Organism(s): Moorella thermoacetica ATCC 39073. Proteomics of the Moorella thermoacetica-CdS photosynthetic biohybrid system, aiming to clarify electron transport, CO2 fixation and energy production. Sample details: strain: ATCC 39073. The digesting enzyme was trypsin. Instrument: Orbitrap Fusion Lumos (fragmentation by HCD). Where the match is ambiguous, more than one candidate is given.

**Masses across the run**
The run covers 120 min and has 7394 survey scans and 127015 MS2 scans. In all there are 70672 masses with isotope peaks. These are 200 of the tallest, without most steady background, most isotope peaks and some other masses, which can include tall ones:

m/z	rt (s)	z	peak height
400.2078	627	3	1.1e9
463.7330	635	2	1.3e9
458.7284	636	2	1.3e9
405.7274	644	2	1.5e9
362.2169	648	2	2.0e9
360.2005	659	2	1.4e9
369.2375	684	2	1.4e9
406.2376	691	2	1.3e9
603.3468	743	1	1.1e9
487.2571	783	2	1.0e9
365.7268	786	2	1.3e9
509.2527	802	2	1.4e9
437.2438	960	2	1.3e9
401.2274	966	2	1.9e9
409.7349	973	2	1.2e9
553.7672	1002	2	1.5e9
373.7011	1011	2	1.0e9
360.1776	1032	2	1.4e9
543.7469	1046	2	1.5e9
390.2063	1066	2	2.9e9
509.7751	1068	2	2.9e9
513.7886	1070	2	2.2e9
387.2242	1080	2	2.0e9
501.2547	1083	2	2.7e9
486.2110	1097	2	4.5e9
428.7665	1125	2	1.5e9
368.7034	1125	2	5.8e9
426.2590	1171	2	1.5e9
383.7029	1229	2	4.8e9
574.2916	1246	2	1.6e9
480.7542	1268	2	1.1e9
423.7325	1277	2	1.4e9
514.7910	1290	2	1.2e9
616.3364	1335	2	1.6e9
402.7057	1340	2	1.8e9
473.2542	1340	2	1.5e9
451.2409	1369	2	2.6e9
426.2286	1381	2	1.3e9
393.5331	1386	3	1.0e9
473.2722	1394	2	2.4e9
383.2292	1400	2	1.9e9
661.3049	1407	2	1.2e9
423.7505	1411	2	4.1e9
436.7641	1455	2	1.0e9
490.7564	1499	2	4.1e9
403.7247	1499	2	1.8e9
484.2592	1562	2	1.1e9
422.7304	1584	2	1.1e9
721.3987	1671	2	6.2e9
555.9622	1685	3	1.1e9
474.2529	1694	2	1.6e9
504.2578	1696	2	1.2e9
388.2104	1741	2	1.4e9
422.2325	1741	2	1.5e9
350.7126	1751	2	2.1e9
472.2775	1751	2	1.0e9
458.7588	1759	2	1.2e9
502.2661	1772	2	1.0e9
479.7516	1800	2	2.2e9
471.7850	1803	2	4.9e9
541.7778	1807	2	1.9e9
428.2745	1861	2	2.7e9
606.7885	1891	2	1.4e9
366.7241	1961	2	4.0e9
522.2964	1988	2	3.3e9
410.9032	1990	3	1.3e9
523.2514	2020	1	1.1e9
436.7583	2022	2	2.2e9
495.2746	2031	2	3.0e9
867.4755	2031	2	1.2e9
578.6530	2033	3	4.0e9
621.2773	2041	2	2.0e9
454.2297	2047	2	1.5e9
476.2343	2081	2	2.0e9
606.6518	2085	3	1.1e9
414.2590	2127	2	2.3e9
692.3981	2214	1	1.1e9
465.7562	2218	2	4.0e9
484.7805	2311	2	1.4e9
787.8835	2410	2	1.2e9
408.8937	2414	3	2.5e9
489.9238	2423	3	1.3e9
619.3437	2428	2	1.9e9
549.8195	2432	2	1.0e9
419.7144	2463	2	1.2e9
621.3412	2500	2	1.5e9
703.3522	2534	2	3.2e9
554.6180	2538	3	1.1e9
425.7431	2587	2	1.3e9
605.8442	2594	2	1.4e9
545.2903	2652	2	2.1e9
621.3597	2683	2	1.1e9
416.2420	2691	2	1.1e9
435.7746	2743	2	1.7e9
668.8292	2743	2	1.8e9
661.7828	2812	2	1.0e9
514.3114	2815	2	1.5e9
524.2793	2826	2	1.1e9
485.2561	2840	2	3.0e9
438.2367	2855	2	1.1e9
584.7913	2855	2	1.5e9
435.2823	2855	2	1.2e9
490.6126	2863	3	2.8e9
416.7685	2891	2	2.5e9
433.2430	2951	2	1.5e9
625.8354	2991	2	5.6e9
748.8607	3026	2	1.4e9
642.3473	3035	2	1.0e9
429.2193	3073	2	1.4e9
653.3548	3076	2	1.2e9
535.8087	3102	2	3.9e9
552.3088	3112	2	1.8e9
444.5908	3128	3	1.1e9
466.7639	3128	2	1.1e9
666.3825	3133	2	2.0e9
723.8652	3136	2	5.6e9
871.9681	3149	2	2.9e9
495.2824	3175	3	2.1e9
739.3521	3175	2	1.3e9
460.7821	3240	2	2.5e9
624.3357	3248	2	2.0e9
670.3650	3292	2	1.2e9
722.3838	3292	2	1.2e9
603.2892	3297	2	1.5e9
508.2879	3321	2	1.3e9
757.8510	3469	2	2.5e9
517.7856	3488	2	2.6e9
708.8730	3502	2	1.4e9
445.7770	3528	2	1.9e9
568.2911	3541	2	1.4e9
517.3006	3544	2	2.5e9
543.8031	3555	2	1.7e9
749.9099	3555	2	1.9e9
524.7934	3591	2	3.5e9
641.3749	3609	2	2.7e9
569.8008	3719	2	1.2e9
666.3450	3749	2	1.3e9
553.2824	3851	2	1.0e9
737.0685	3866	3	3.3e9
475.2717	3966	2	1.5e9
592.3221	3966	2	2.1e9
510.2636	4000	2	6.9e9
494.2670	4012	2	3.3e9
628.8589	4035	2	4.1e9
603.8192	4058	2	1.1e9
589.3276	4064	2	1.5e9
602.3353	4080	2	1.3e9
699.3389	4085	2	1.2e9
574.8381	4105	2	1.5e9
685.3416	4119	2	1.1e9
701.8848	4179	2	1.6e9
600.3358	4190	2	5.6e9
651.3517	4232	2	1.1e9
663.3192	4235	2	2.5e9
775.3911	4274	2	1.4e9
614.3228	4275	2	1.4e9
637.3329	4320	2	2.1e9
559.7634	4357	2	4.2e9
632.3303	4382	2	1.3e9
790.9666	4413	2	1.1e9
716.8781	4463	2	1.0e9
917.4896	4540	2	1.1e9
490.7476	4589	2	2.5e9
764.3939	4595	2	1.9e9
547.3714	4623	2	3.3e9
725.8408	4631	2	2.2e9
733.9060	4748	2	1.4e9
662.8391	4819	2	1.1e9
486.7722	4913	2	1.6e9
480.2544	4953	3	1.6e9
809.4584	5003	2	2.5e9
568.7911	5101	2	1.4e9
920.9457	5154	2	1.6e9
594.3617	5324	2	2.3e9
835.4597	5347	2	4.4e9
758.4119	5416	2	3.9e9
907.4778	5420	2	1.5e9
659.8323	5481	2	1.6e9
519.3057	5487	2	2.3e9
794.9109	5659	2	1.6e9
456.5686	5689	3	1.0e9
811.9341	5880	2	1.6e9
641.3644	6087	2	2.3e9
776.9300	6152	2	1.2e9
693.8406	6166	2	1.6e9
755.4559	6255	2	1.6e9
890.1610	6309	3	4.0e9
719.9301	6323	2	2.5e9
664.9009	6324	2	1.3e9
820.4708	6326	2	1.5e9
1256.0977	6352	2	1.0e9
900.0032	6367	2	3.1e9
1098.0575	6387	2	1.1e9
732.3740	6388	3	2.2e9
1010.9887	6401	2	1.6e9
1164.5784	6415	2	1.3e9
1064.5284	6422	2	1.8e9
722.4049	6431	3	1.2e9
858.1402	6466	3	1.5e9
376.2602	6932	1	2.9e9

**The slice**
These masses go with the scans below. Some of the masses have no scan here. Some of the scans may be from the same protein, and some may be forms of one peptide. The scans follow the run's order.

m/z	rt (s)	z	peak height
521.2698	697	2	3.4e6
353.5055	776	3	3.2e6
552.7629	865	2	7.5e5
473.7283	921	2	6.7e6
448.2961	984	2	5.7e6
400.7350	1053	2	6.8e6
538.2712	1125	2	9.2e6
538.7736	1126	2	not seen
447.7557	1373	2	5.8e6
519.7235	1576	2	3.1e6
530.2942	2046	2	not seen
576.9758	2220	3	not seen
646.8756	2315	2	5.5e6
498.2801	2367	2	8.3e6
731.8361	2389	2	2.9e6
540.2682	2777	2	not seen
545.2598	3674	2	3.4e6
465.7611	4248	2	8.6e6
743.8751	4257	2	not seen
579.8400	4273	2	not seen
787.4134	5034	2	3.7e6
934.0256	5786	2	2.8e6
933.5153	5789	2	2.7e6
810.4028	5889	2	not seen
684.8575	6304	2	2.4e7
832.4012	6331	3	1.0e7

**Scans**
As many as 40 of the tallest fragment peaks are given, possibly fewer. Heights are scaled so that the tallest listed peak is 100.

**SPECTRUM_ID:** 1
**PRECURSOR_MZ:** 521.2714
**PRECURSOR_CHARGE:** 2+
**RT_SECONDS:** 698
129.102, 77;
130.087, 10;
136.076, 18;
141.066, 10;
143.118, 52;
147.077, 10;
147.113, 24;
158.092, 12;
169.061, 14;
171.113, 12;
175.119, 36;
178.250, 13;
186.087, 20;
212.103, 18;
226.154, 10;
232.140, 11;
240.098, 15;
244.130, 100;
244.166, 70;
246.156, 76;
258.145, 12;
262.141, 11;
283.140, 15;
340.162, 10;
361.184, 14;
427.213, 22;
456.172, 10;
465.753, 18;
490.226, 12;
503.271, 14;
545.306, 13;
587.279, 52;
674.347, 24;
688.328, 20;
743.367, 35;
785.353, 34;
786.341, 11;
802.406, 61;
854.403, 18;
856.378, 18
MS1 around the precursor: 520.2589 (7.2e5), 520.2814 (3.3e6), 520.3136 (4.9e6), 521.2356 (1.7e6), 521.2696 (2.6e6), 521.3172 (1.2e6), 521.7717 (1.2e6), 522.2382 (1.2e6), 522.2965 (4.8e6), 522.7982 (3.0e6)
Peak annotations: 147.113: y1 +K, 743.367: y7, 171.113: b2 +GI, 129.102: y1-H2O, 130.087: y1-NH3, 258.145: y2-NH3, 854.403: y8-NH3, 427.213: y8-H2O(2+), 143.118: a2
Top candidate: GIQGGPQEQK (prob. 0.90)
From: RNA-binding protein KhpB N-terminal domain-containing protein (Moth_0823, Q2RK99)

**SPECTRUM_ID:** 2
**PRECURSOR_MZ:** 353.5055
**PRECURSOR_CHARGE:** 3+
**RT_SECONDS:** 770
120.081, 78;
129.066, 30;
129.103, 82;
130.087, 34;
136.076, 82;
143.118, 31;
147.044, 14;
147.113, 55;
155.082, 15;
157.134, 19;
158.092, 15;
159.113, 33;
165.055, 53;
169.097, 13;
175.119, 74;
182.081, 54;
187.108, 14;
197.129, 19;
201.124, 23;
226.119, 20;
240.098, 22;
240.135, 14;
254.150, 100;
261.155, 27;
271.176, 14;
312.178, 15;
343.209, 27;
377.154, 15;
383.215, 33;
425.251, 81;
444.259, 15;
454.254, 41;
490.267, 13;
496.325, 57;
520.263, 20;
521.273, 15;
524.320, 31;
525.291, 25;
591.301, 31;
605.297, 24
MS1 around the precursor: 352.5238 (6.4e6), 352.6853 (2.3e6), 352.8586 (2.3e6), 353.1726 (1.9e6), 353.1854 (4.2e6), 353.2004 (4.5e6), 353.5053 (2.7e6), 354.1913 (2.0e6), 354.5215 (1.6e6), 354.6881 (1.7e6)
Peak annotations: 175.119: y1 +R, 312.178: y2 +H, 383.215: y3 +A, 454.254: y4 +A, 525.291: y5 +A, 158.092: y1-NH3, 240.098: b2-H2O, 120.081: F immonium
Top candidate: EQEFAAAHR (prob. 0.95)
From: Protein tyrosine phosphatase (Moth_2393, Q2RFW4)

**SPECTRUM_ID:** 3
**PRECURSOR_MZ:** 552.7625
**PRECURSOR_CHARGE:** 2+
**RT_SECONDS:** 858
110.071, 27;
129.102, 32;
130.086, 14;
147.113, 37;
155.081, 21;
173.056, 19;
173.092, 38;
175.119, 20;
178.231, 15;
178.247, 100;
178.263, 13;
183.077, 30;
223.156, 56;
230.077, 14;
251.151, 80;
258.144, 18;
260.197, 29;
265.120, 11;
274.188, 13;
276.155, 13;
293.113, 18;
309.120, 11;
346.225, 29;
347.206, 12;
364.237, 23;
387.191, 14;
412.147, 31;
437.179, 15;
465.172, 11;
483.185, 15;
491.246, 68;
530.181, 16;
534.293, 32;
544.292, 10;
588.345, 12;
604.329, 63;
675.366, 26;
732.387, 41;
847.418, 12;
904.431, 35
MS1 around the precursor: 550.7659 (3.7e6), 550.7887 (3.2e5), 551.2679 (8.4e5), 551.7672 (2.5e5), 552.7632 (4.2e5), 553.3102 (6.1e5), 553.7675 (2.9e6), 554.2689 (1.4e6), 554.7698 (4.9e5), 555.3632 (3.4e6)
Peak annotations: 147.113: y1 +K, 276.155: y2 +E, 491.246: y4 +SQ, 604.329: y5 +L, 675.366: y6 +A, 732.387: y7 +G, 847.418: y8 +D, 904.431: y9 +G, 129.102: y1-H2O, 130.086: y1-NH3, 258.144: y2-H2O, 387.191: y3-NH3, 183.077: b2-H2O, 412.147: b5-H2O, 483.185: b6-H2O, 173.092: a2, 173.056: int GD, 230.077: int GDG
Top candidate: EAGDGALSQEK (prob. 0.99)
From: Protein tyrosine phosphatase (Moth_2393, Q2RFW4)

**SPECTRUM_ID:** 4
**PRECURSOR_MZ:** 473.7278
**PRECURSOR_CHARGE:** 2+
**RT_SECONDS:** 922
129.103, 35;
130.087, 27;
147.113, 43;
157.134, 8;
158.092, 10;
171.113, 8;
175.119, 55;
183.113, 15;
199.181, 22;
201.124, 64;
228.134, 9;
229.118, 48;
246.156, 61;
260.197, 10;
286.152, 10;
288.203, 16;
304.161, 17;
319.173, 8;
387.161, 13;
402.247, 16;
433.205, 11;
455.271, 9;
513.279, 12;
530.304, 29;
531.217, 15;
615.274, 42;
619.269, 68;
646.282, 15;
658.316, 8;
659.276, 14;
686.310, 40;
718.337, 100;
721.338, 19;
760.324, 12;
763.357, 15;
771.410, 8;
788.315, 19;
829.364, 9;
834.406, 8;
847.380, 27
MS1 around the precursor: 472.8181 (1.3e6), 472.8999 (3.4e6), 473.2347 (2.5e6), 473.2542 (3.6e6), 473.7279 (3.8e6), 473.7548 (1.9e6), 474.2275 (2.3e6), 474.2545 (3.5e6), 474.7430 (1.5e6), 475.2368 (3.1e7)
Peak annotations: 175.119: y1 +R, 304.161: y2 +E, 433.205: y3 +E, 619.269: y5 +GE, 718.337: y6 +V, 847.380: y7 +E, 229.118: b2 +VE, 158.092: y1-NH3, 286.152: y2-H2O, 829.364: y7-H2O, 201.124: a2
Top candidate: VEVGEEER (prob. 0.99)
From: RNA-binding protein KhpB N-terminal domain-containing protein (Moth_0823, Q2RK99)

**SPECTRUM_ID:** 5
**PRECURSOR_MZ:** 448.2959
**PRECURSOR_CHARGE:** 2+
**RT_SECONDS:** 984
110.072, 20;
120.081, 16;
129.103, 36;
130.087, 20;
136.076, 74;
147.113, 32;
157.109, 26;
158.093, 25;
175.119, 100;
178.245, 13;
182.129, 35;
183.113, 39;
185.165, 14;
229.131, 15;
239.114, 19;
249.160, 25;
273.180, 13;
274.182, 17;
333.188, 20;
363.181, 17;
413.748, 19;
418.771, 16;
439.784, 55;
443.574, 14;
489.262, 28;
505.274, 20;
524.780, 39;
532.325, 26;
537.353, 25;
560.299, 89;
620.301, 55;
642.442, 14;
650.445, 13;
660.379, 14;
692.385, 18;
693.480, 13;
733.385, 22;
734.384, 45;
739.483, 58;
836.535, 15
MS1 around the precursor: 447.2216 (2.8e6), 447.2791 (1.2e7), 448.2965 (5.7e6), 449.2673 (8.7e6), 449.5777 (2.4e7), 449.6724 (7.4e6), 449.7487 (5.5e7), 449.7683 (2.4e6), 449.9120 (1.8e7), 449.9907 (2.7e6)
Peak annotations: 175.119: y1 +R, 642.442: y6, 739.483: y7 +P, 537.353: b5, 650.445: b6 +I, 157.109: y1-H2O, 158.093: y1-NH3, 229.131: y2-NH3, 439.784: prec-NH3(2+)
Top candidate: RPAVIIAR (prob. 0.99)
From: RNA-binding protein KhpB N-terminal domain-containing protein (Moth_0823, Q2RK99)

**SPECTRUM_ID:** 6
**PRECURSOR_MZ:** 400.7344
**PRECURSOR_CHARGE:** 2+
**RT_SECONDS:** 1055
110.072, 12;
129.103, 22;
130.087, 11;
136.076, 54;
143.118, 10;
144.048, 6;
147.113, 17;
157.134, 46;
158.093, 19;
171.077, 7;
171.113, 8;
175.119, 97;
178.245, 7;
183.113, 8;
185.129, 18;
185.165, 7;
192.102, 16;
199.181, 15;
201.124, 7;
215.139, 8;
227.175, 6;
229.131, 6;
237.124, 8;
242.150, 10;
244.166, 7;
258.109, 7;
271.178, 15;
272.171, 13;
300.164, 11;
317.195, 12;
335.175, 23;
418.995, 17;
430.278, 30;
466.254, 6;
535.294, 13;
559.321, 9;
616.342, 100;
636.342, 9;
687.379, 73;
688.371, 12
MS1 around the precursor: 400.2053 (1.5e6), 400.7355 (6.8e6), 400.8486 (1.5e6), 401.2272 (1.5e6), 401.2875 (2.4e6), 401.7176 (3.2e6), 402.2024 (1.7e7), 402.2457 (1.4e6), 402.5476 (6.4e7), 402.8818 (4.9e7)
Peak annotations: 175.119: y1 +R, 317.195: y3 +AA, 430.278: y4 +I, 559.321: y5 +E, 616.342: y6 +G, 687.379: y7 +A, 185.129: b2 +LA, 242.150: b3 +G, 158.093: y1-NH3, 229.131: y2-NH3, 300.164: y3-NH3, 157.134: a2, 258.109: int AGE
Top candidate: LAGEIAAR (prob. 0.99)
From: Protein tyrosine phosphatase (Moth_2393, Q2RFW4)

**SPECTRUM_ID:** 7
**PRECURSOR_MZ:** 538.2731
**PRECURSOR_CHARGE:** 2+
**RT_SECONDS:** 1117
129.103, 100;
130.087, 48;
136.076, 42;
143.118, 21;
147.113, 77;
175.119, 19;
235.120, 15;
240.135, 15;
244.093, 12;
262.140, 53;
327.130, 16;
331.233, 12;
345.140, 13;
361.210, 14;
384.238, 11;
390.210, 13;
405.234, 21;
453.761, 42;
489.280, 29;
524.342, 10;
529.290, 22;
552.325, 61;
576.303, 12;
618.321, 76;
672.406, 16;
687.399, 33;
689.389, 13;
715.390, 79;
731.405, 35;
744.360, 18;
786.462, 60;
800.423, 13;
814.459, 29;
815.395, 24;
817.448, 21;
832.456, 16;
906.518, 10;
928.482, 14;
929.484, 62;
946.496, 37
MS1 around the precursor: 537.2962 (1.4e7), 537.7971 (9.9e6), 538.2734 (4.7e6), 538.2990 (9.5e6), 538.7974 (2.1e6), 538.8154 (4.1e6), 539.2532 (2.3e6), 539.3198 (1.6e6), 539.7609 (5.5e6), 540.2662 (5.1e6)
Peak annotations: 175.119: y1 +R, 390.210: y3 +QS, 489.280: y4 +V, 618.321: y5 +E, 731.405: y6 +I, 832.456: y7 +T, 244.093: b3 +AGD, 345.140: b4 +T, 327.130: b4-H2O
Top candidate: AGDTIEVQSR (prob. 0.99)
From: RNA-binding protein KhpB N-terminal domain-containing protein (Moth_0823, Q2RK99)
Another precursor seems to contribute: RGIGPAYVDK (2+, m/z 538.30): 147.113: y1, 262.140: y2, 361.210: y3, 384.238: b4, 552.325: b6, 715.390: b7, 814.459: b8, 929.484: b9

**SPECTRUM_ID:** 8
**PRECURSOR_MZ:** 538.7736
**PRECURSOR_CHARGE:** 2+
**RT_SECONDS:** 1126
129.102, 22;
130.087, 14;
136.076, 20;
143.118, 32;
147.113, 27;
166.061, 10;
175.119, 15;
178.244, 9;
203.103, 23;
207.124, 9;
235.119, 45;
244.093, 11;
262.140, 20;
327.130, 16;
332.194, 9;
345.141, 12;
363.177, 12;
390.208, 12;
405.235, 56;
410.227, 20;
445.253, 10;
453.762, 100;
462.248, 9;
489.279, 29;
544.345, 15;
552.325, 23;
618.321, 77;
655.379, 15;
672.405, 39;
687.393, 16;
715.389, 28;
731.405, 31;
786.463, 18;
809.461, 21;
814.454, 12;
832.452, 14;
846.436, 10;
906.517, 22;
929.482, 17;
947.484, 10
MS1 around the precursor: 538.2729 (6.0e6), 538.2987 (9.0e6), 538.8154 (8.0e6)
Peak annotations: 175.119: y1 +R, 390.208: y3 +QS, 489.279: y4 +V, 618.321: y5 +E, 731.405: y6 +I, 832.452: y7 +T, 947.484: y8 +D, 244.093: b3 +AGD, 345.141: b4 +T, 327.130: b4-H2O
Top candidate: AGDTIEVQSR isolated at M+1 (prob. 0.99)
From: RNA-binding protein KhpB N-terminal domain-containing protein (Moth_0823, Q2RK99)

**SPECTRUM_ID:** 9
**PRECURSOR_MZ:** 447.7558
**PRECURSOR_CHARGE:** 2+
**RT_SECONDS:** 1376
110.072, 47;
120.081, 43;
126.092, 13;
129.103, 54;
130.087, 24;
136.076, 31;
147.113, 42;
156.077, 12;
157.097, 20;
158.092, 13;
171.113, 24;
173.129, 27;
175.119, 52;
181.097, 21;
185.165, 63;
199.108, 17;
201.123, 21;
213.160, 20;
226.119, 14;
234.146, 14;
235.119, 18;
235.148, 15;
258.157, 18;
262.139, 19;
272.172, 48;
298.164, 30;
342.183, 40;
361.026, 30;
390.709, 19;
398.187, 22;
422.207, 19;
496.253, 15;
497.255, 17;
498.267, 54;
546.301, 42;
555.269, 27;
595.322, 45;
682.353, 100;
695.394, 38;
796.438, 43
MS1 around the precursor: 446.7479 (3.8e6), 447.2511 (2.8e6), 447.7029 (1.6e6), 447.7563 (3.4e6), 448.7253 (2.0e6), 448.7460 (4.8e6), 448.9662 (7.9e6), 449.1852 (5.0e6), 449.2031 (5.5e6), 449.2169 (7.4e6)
Peak annotations: 175.119: y1 +R, 272.172: y2 +P, 498.267: y4 +PE, 595.322: y5 +P, 298.164: y5(2+), 682.353: y6 +S, 213.160: b2 +VI, 158.092: y1-NH3, 185.165: a2
Top candidate: VISPPEPR (prob. 0.99)
From: RNA-binding protein KhpB N-terminal domain-containing protein (Moth_0823, Q2RK99)

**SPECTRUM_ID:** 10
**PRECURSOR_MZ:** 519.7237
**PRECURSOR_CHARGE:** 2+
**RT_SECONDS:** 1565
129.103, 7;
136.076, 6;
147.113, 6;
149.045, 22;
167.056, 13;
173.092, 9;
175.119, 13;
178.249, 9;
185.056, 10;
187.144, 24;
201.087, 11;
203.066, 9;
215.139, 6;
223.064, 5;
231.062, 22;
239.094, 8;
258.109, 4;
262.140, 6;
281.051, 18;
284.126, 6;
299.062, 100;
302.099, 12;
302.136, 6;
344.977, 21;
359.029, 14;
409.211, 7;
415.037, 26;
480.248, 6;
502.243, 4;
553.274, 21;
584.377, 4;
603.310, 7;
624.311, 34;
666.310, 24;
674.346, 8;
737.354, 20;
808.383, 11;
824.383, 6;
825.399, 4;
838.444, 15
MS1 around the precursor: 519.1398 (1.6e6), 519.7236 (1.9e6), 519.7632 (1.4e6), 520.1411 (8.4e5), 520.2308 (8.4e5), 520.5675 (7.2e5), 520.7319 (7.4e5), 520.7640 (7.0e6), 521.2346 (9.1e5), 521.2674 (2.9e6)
Peak annotations: 147.113: y1 +K, 262.140: y2 +D, 409.211: y3 +F, 480.248: y4 +A, 666.310: y6 +GE, 737.354: y7 +A, 808.383: y8 +A, 231.062: b2 +DD, 302.099: b3 +A, 129.103: y1-H2O, 203.066: a2, 258.109: int DAA
Top candidate: DDAAGEAFDK (prob. 0.99)
From: tRNA N6-adenosine threonylcarbamoyltransferase (tsaD, Q2RGJ3)
Another precursor seems to contribute: AETLAGSYAR (2+, m/z 519.76): 175.119: y1, 201.087: b2, 302.136: b3, 553.274: y5, 624.311: y6, 838.444: y8

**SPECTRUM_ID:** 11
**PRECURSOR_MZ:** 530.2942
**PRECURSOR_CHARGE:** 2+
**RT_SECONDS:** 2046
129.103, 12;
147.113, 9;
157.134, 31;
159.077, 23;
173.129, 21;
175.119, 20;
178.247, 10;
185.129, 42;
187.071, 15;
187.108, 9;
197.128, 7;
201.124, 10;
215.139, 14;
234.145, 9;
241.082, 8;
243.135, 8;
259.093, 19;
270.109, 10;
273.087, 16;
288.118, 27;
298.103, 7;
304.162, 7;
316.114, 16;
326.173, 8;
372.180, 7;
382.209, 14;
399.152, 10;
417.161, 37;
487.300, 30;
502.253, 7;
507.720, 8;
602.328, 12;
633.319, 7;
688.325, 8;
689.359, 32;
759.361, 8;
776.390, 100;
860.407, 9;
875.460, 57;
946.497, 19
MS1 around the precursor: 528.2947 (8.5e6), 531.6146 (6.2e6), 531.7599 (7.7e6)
Peak annotations: 175.119: y1 +R, 487.300: y5, 602.328: y6 +D, 689.359: y7 +S, 776.390: y8 +S, 875.460: y9 +V, 946.497: y10 +A, 185.129: b2 +LA, 759.361: y8-NH3, 157.134: a2, 187.108: int VS
Top candidate: LAVSSDGLAAR (prob. 0.99)
From: RNA-binding protein KhpB N-terminal domain-containing protein (Moth_0823, Q2RK99)

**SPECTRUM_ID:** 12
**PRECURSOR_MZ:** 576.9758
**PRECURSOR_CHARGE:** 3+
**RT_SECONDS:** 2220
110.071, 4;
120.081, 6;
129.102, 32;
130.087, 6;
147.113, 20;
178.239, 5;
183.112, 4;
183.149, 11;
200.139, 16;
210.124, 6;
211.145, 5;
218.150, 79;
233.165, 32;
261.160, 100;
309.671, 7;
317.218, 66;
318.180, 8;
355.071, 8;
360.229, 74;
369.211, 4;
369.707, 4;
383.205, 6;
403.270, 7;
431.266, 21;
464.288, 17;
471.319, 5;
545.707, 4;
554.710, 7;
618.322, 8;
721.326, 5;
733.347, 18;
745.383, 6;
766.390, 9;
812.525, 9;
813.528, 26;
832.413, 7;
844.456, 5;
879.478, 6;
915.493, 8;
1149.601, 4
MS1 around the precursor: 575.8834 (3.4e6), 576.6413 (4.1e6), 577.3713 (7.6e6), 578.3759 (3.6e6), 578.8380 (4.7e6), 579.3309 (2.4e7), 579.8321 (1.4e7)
Peak annotations: no assignments
Top candidate: no confident match

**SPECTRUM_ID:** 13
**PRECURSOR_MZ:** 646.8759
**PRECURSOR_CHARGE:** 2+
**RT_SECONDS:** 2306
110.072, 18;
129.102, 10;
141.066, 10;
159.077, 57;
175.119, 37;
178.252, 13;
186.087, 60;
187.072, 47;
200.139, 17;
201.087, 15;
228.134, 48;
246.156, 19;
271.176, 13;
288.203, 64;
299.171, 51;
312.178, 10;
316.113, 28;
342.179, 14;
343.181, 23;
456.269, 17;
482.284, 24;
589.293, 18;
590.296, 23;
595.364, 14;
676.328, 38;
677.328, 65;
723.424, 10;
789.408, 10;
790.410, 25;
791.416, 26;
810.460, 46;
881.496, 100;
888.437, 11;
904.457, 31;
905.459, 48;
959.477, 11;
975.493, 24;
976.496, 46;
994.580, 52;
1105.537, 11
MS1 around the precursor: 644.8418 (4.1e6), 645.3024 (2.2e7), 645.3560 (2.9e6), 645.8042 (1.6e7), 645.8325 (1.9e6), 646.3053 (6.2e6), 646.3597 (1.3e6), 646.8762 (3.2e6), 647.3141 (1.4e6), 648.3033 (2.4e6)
Peak annotations: 175.119: y1 +R, 312.178: y2 +H, 482.284: y4 +AV, 595.364: y5 +I, 723.424: y6 +Q, 810.460: y7 +S, 881.496: y8 +A, 994.580: y9 +I, 186.087: b2 +AN, 299.171: b3 +I, 271.176: a3, 110.072: H immonium
Top candidate: ANIIASQIAVHR (prob. 0.99)
From: tRNA N6-adenosine threonylcarbamoyltransferase (tsaD, Q2RGJ3)
Another precursor seems to contribute: DAEANLSGEDIR (2+, m/z 645.30): 187.072: b2, 288.203: y2, 316.113: b3, 589.293: y5, 676.328: y6, 789.408: y7

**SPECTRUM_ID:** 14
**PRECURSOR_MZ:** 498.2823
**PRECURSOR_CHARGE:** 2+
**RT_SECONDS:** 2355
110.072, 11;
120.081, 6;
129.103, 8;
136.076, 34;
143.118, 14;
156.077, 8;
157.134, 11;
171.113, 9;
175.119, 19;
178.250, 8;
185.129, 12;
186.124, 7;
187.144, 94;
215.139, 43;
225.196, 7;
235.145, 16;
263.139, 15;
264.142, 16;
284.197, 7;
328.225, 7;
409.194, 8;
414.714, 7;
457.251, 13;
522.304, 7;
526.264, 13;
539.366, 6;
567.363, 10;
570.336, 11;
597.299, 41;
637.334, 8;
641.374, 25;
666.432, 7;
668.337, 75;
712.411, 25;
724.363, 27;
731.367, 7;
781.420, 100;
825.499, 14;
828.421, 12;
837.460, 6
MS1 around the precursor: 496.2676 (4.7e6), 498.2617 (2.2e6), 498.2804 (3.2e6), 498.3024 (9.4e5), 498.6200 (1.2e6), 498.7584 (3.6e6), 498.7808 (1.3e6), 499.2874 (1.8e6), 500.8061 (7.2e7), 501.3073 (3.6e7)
Peak annotations: 175.119: y1 +R, 526.264: y4 +TSY, 597.299: y5 +A, 668.337: y6 +A, 781.420: y7 +L, 215.139: b2 +TL, 328.225: b3 +L, 187.144: a2, 157.134: int LA-CO, 185.129: int LA, 136.076: Y immonium
Top candidate: TLLAATSYR (prob. 0.99)
From: tRNA N6-adenosine threonylcarbamoyltransferase (tsaD, Q2RGJ3)
Another precursor seems to contribute: AVLAAIANPR (2+, m/z 498.30): 171.113: b2, 284.197: b3, 457.251: y4, 570.336: y5, 641.374: y6, 712.411: y7, 825.499: y8

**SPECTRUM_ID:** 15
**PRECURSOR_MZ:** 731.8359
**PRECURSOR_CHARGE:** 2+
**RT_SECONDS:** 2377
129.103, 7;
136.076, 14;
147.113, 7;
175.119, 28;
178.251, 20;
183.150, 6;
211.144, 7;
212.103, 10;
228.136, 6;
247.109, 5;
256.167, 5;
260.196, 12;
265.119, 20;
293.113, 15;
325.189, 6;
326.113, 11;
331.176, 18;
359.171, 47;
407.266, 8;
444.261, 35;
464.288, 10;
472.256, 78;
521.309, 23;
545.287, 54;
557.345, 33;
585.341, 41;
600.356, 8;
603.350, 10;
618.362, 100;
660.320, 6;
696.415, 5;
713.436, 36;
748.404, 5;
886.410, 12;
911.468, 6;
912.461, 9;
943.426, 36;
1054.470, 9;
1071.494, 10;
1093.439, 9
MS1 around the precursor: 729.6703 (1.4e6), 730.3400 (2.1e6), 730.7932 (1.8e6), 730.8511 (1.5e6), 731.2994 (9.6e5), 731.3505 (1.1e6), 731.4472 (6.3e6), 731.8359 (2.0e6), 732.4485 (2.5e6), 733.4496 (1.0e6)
Peak annotations: 175.119: y1 +R, 545.287: y5, 660.320: y6 +D, 886.410: y8 +PE, 943.426: y9 +G, 1071.494: y10 +Q, 293.113: b2 +EY, 1054.470: y10-NH3, 265.119: a2, 136.076: Y immonium
Top candidate: EYVQGPEDPAMAR (prob. 0.99)
From: Protein tyrosine phosphatase (Moth_2393, Q2RFW4)

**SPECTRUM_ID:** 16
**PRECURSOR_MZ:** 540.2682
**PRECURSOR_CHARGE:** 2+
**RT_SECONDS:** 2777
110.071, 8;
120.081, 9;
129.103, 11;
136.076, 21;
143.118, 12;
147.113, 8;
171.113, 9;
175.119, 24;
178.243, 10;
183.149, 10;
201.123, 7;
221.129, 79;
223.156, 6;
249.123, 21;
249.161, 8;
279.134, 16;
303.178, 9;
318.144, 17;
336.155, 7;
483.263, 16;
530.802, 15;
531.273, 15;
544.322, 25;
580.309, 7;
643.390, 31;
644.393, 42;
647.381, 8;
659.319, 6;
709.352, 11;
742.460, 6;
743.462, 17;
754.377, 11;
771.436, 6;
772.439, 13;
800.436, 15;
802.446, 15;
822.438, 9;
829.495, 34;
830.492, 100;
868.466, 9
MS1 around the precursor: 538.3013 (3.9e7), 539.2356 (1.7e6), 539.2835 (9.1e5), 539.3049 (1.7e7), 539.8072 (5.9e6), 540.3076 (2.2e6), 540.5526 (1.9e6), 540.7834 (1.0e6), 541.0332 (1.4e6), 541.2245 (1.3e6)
Peak annotations: 175.119: y1 +R, 580.309: y4 +ELY, 709.352: y5 +E, 822.438: y6 +L, 531.273: prec-H2O(2+), 136.076: Y immonium
Top candidate: QELEELYR (prob. 0.70) or something else (prob. 0.30)
From: Protein tyrosine phosphatase (Moth_2393, Q2RFW4), if the peptide is right
Another precursor seems to contribute: TFSVVAQAVR (2+, m/z 539.31): 249.123: b2, 336.155: b3, 544.322: y5, 643.390: y6, 742.460: y7, 829.495: y8

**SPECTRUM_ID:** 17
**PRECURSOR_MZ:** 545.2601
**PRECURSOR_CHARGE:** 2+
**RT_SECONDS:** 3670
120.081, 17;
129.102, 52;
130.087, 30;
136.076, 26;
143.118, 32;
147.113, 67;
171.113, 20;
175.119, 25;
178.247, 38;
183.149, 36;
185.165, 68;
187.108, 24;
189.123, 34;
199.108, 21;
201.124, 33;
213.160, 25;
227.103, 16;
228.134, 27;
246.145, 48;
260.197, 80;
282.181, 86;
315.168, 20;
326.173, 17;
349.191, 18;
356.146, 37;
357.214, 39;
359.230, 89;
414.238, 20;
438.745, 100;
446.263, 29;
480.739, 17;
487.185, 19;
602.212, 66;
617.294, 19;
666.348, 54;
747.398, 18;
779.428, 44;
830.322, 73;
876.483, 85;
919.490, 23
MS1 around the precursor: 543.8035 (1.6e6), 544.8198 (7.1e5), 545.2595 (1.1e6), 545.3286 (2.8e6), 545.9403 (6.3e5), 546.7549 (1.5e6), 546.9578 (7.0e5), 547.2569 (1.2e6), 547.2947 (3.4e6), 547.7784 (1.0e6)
Peak annotations: no assignments
Top candidate: unidentified

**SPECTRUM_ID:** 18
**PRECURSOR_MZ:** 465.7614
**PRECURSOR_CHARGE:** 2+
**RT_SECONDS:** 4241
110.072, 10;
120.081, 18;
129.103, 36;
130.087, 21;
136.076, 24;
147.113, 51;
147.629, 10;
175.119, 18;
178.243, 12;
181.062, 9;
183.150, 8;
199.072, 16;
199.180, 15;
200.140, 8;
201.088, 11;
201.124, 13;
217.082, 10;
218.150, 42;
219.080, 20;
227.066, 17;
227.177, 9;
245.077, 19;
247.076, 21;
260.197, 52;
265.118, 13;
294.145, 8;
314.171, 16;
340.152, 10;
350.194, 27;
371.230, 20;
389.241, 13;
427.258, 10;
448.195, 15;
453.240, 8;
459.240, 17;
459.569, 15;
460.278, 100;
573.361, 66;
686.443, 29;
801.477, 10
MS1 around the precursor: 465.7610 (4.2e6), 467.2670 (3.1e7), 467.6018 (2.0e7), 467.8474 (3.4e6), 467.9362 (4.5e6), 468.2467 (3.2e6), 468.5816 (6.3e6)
Peak annotations: 147.113: y1 +K, 260.197: y2 +L, 389.241: y3 +E, 460.278: y4 +A, 573.361: y5 +L, 686.443: y6 +L, 801.477: y7 +D, 245.077: b2 +ED, 129.103: y1-H2O, 130.087: y1-NH3, 371.230: y3-H2O, 227.066: b2-H2O, 340.152: b3-H2O, 453.240: b4-H2O, 217.082: a2, 199.180: int LL-CO, 201.088: int AE, 227.177: int LL, 314.171: int LAE, 427.258: int LLAE
Top candidate: EDLLAELK (prob. 0.99)
From: RNA-binding protein KhpB N-terminal domain-containing protein (Moth_0823, Q2RK99)

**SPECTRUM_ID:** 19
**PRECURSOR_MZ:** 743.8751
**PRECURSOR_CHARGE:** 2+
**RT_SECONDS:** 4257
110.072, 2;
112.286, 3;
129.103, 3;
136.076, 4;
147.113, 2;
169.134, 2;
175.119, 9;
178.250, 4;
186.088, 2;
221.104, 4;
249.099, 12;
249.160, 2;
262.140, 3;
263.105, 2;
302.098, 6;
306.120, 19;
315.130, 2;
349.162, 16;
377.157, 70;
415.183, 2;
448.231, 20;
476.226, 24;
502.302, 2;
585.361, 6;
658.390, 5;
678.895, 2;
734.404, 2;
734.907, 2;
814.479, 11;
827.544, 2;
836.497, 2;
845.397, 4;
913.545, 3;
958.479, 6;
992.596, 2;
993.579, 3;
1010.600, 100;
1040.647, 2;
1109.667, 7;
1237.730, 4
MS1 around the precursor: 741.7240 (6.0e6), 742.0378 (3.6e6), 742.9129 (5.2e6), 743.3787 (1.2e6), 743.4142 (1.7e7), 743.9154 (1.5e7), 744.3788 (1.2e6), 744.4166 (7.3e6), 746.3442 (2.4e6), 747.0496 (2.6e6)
Peak annotations: 175.119: y1 +R, 845.397: y7, 958.479: y8 +L, 302.098: b3 +DAD, 415.183: b4 +L, 110.072: H immonium
Top candidate: DADLILTMTAEHR isolated at M+1 (prob. 0.70) or something else (prob. 0.30)
From: Protein tyrosine phosphatase (Moth_2393, Q2RFW4), if the peptide is right

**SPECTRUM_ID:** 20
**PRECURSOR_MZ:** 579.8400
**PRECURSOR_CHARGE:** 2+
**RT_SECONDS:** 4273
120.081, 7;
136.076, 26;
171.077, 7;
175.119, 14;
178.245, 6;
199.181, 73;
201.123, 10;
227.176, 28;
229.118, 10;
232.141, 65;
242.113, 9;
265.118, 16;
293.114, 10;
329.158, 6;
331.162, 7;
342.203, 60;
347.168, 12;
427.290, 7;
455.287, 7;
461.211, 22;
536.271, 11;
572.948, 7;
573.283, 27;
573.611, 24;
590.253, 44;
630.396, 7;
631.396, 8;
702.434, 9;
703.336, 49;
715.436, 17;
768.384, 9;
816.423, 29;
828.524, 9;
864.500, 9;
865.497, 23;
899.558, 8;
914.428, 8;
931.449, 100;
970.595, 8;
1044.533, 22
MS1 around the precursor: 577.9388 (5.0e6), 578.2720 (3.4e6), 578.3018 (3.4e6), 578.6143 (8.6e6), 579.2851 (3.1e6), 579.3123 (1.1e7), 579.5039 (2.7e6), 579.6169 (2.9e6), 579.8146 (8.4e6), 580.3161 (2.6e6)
Peak annotations: 715.436: y7, 828.524: y8 +I, 899.558: y9 +A, 970.595: y10 +A, 331.162: b4, 171.077: b2-H2O, 242.113: b3-H2O
Top candidate: TSAAIGDLLAVK (prob. 0.90)
From: RNA-binding protein KhpB N-terminal domain-containing protein (Moth_0823, Q2RK99)

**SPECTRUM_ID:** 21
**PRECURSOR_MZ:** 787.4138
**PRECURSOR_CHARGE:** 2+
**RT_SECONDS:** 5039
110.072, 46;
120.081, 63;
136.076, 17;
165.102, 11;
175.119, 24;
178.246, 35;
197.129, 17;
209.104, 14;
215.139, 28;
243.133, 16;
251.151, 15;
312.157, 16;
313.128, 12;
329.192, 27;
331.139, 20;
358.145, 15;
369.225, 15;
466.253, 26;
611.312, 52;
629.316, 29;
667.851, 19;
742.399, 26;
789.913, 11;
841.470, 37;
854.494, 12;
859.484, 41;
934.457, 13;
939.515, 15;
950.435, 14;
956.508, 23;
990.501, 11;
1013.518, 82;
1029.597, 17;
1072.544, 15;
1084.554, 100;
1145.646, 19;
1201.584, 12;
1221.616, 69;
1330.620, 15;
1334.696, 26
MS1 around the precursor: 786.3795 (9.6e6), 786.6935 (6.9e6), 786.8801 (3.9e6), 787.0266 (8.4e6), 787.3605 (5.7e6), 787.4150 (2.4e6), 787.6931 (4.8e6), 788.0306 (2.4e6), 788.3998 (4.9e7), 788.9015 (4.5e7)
Peak annotations: 175.119: y1 +R, 369.225: y3 +PP, 859.484: y7, 1029.597: y9 +GL, 120.081: F immonium
Top candidate: SAGEQAGLPVFFPPR isolated at M+1 (prob. 0.50) or something else (prob. 0.50)
From: tRNA N6-adenosine threonylcarbamoyltransferase (tsaD, Q2RGJ3), if the peptide is right

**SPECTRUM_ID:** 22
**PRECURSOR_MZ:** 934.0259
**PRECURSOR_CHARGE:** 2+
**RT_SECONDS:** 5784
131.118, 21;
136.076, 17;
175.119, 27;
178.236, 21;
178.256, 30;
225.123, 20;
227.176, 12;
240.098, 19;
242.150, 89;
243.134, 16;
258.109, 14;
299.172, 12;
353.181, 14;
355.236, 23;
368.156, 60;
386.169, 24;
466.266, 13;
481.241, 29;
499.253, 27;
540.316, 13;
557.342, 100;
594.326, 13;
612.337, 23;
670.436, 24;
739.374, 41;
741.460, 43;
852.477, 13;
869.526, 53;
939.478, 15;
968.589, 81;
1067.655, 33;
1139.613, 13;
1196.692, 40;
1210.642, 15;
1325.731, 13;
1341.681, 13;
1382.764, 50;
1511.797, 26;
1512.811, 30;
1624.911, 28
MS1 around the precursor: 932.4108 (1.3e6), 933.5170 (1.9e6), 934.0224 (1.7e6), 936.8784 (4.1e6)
Peak annotations: 175.119: y1 +R, 557.342: y5, 670.436: y6 +L, 741.460: y7 +A, 869.526: y8 +Q, 968.589: y9 +V, 1067.655: y10 +V, 1196.692: y11 +E, 1325.731: y12 +E, 1382.764: y13 +G, 1511.797: y14 +E, 1624.911: y15 +L, 242.150: b2 +LQ, 355.236: b3 +L, 540.316: y5-NH3, 852.477: y8-NH3, 225.123: b2-NH3, 466.266: b4-H2O, 243.134: int LE, 299.172: int VQA, 1512.811: y14+i
Top candidate: LQLEGEEVVQALPALTR isolated at M+1 (prob. 0.99)
From: RNA-binding protein KhpB N-terminal domain-containing protein (Moth_0823, Q2RK99)

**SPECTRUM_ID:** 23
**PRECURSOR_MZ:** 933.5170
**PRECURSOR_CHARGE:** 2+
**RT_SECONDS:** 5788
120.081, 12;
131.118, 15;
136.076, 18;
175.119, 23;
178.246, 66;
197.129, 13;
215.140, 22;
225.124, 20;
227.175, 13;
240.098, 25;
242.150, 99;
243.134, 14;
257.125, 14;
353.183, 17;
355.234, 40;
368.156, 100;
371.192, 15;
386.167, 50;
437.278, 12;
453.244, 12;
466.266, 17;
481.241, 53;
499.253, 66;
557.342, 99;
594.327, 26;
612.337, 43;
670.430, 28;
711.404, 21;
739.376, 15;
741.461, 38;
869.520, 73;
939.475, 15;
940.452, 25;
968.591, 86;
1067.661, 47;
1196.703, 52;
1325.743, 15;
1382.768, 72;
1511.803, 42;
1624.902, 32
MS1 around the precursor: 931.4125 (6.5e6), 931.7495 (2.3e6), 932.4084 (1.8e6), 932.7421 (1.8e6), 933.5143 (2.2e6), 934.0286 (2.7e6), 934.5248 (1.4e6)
Peak annotations: 175.119: y1 +R, 557.342: y5, 670.430: y6 +L, 741.461: y7 +A, 869.520: y8 +Q, 968.591: y9 +V, 1067.661: y10 +V, 1196.703: y11 +E, 1325.743: y12 +E, 1382.768: y13 +G, 1511.803: y14 +E, 1624.902: y15 +L, 242.150: b2 +LQ, 355.234: b3 +L, 225.124: b2-NH3, 466.266: b4-H2O, 197.129: int LT-H2O, 215.140: int LT, 243.134: int LE, 353.183: int QLE-H2O, 371.192: int QLE
Top candidate: LQLEGEEVVQALPALTR (prob. 0.99)
From: RNA-binding protein KhpB N-terminal domain-containing protein (Moth_0823, Q2RK99)

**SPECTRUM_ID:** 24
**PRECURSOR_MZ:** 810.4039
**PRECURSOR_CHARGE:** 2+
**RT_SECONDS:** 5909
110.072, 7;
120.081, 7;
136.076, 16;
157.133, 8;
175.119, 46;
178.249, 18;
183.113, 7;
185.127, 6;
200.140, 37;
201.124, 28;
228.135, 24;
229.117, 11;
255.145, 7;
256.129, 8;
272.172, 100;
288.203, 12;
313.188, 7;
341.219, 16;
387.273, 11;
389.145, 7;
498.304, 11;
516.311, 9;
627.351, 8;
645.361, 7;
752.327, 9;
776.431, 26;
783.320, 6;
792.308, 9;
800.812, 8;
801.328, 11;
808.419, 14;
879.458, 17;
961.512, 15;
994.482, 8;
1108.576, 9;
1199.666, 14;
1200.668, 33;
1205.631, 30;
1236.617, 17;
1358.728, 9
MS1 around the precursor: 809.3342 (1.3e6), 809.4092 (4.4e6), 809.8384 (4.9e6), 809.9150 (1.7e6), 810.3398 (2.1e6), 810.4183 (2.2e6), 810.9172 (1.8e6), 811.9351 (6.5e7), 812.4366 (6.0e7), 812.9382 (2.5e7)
Peak annotations: 175.119: y1 +R, 776.431: y6, 961.512: y8 +GQ, 1108.576: y9 +F, 1205.631: y10 +P, 229.117: b2 +DI, 201.124: a2, 120.081: F immonium, 136.076: Y immonium
Top candidate: DIADPFGQPLEVYR (prob. 0.90)
From: Protein tyrosine phosphatase (Moth_2393, Q2RFW4)

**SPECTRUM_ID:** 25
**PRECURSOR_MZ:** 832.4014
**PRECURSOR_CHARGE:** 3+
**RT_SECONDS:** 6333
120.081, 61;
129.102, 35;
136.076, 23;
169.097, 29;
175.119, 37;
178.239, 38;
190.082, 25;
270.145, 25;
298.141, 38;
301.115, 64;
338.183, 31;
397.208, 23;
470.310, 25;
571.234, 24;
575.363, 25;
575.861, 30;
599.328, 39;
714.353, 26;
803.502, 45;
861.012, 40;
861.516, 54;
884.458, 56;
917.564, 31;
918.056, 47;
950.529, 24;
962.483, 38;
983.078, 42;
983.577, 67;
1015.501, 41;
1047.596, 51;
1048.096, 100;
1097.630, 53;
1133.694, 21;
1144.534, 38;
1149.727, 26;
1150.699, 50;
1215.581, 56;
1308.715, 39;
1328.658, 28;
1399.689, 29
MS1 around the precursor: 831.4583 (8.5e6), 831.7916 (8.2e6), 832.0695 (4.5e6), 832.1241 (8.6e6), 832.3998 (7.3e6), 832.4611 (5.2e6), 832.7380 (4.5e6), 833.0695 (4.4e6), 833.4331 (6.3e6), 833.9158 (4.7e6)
Peak annotations: 175.119: y1 +R, 599.328: y5, 714.353: y6 +D, 884.458: y8 +GL, 1015.501: y9 +M, 1144.534: y10 +E, 1215.581: y11 +A, 1328.658: y12 +L, 1399.689: y13 +A, 962.483: y18(2+), 571.234: b6, 270.145: int PAT, 298.141: int PEA, 397.208: int PEAV
Top candidate: EGDPATPEAVQALAEMGLDLSSHR isolated at M+1 (prob. 0.90)
From: Protein tyrosine phosphatase (Moth_2393, Q2RFW4)

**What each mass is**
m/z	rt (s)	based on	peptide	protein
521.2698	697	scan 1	GIQGGPQEQK	RNA-binding protein KhpB N-terminal domain-containing protein (Q2RK99)
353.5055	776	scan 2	EQEFAAAHR	Protein tyrosine phosphatase (Q2RFW4)
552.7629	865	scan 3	EAGDGALSQEK	Protein tyrosine phosphatase (Q2RFW4)
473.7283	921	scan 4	VEVGEEER	RNA-binding protein KhpB N-terminal domain-containing protein (Q2RK99)
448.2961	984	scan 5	RPAVIIAR	RNA-binding protein KhpB N-terminal domain-containing protein (Q2RK99)
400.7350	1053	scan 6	LAGEIAAR	Protein tyrosine phosphatase (Q2RFW4)
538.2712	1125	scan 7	AGDTIEVQSR	RNA-binding protein KhpB N-terminal domain-containing protein (Q2RK99)
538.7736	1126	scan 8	AGDTIEVQSR isolated at M+1	RNA-binding protein KhpB N-terminal domain-containing protein (Q2RK99)
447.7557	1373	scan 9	VISPPEPR	RNA-binding protein KhpB N-terminal domain-containing protein (Q2RK99)
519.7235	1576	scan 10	DDAAGEAFDK	tsaD
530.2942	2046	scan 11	LAVSSDGLAAR	RNA-binding protein KhpB N-terminal domain-containing protein (Q2RK99)
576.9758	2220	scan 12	not assigned	-
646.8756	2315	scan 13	ANIIASQIAVHR	tsaD
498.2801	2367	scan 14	TLLAATSYR	tsaD
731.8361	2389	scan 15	EYVQGPEDPAMAR	Protein tyrosine phosphatase (Q2RFW4)
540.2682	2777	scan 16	QELEELYR (uncertain)	Protein tyrosine phosphatase (Q2RFW4), if the peptide is right
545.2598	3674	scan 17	not assigned	-
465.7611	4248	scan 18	EDLLAELK	RNA-binding protein KhpB N-terminal domain-containing protein (Q2RK99)
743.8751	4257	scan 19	DADLILTMTAEHR isolated at M+1 (uncertain)	Protein tyrosine phosphatase (Q2RFW4), if the peptide is right
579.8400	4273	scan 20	TSAAIGDLLAVK	RNA-binding protein KhpB N-terminal domain-containing protein (Q2RK99)
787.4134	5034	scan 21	SAGEQAGLPVFFPPR isolated at M+1 (uncertain)	tsaD, if the peptide is right
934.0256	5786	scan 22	LQLEGEEVVQALPALTR isolated at M+1	RNA-binding protein KhpB N-terminal domain-containing protein (Q2RK99)
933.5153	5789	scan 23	LQLEGEEVVQALPALTR	RNA-binding protein KhpB N-terminal domain-containing protein (Q2RK99)
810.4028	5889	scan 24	DIADPFGQPLEVYR	Protein tyrosine phosphatase (Q2RFW4)
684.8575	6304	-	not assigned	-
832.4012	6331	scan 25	EGDPATPEAVQALAEMGLDLSSHR isolated at M+1	Protein tyrosine phosphatase (Q2RFW4)

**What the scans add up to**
- Scans 1, 4, 5, 7, 8, 9, 11, 18, 20, 22 and 23: 9 peptides of RNA-binding protein KhpB N-terminal domain-containing protein (Moth_0823, Q2RK99). These scans cover residues 49-56, 152-161, 171-181, 203-227, 280-287, 297-308, 324-331 and 516-525 of its 691 residues.
- Scans 2, 3, 6, 15, 24 and 25: 6 peptides of Protein tyrosine phosphatase (Moth_2393, Q2RFW4). These scans cover residues 44-67, 109-121, 126-142, 151-161 and 193-206 of its 228 residues. Scans 16 and 19 may belong here too.
- Scans 10, 13 and 14: 3 peptides of tRNA N6-adenosine threonylcarbamoyltransferase (tsaD, Q2RGJ3). These scans cover residues 34-45, 167-176 and 261-269 of its 342 residues. Scan 21 may belong here too.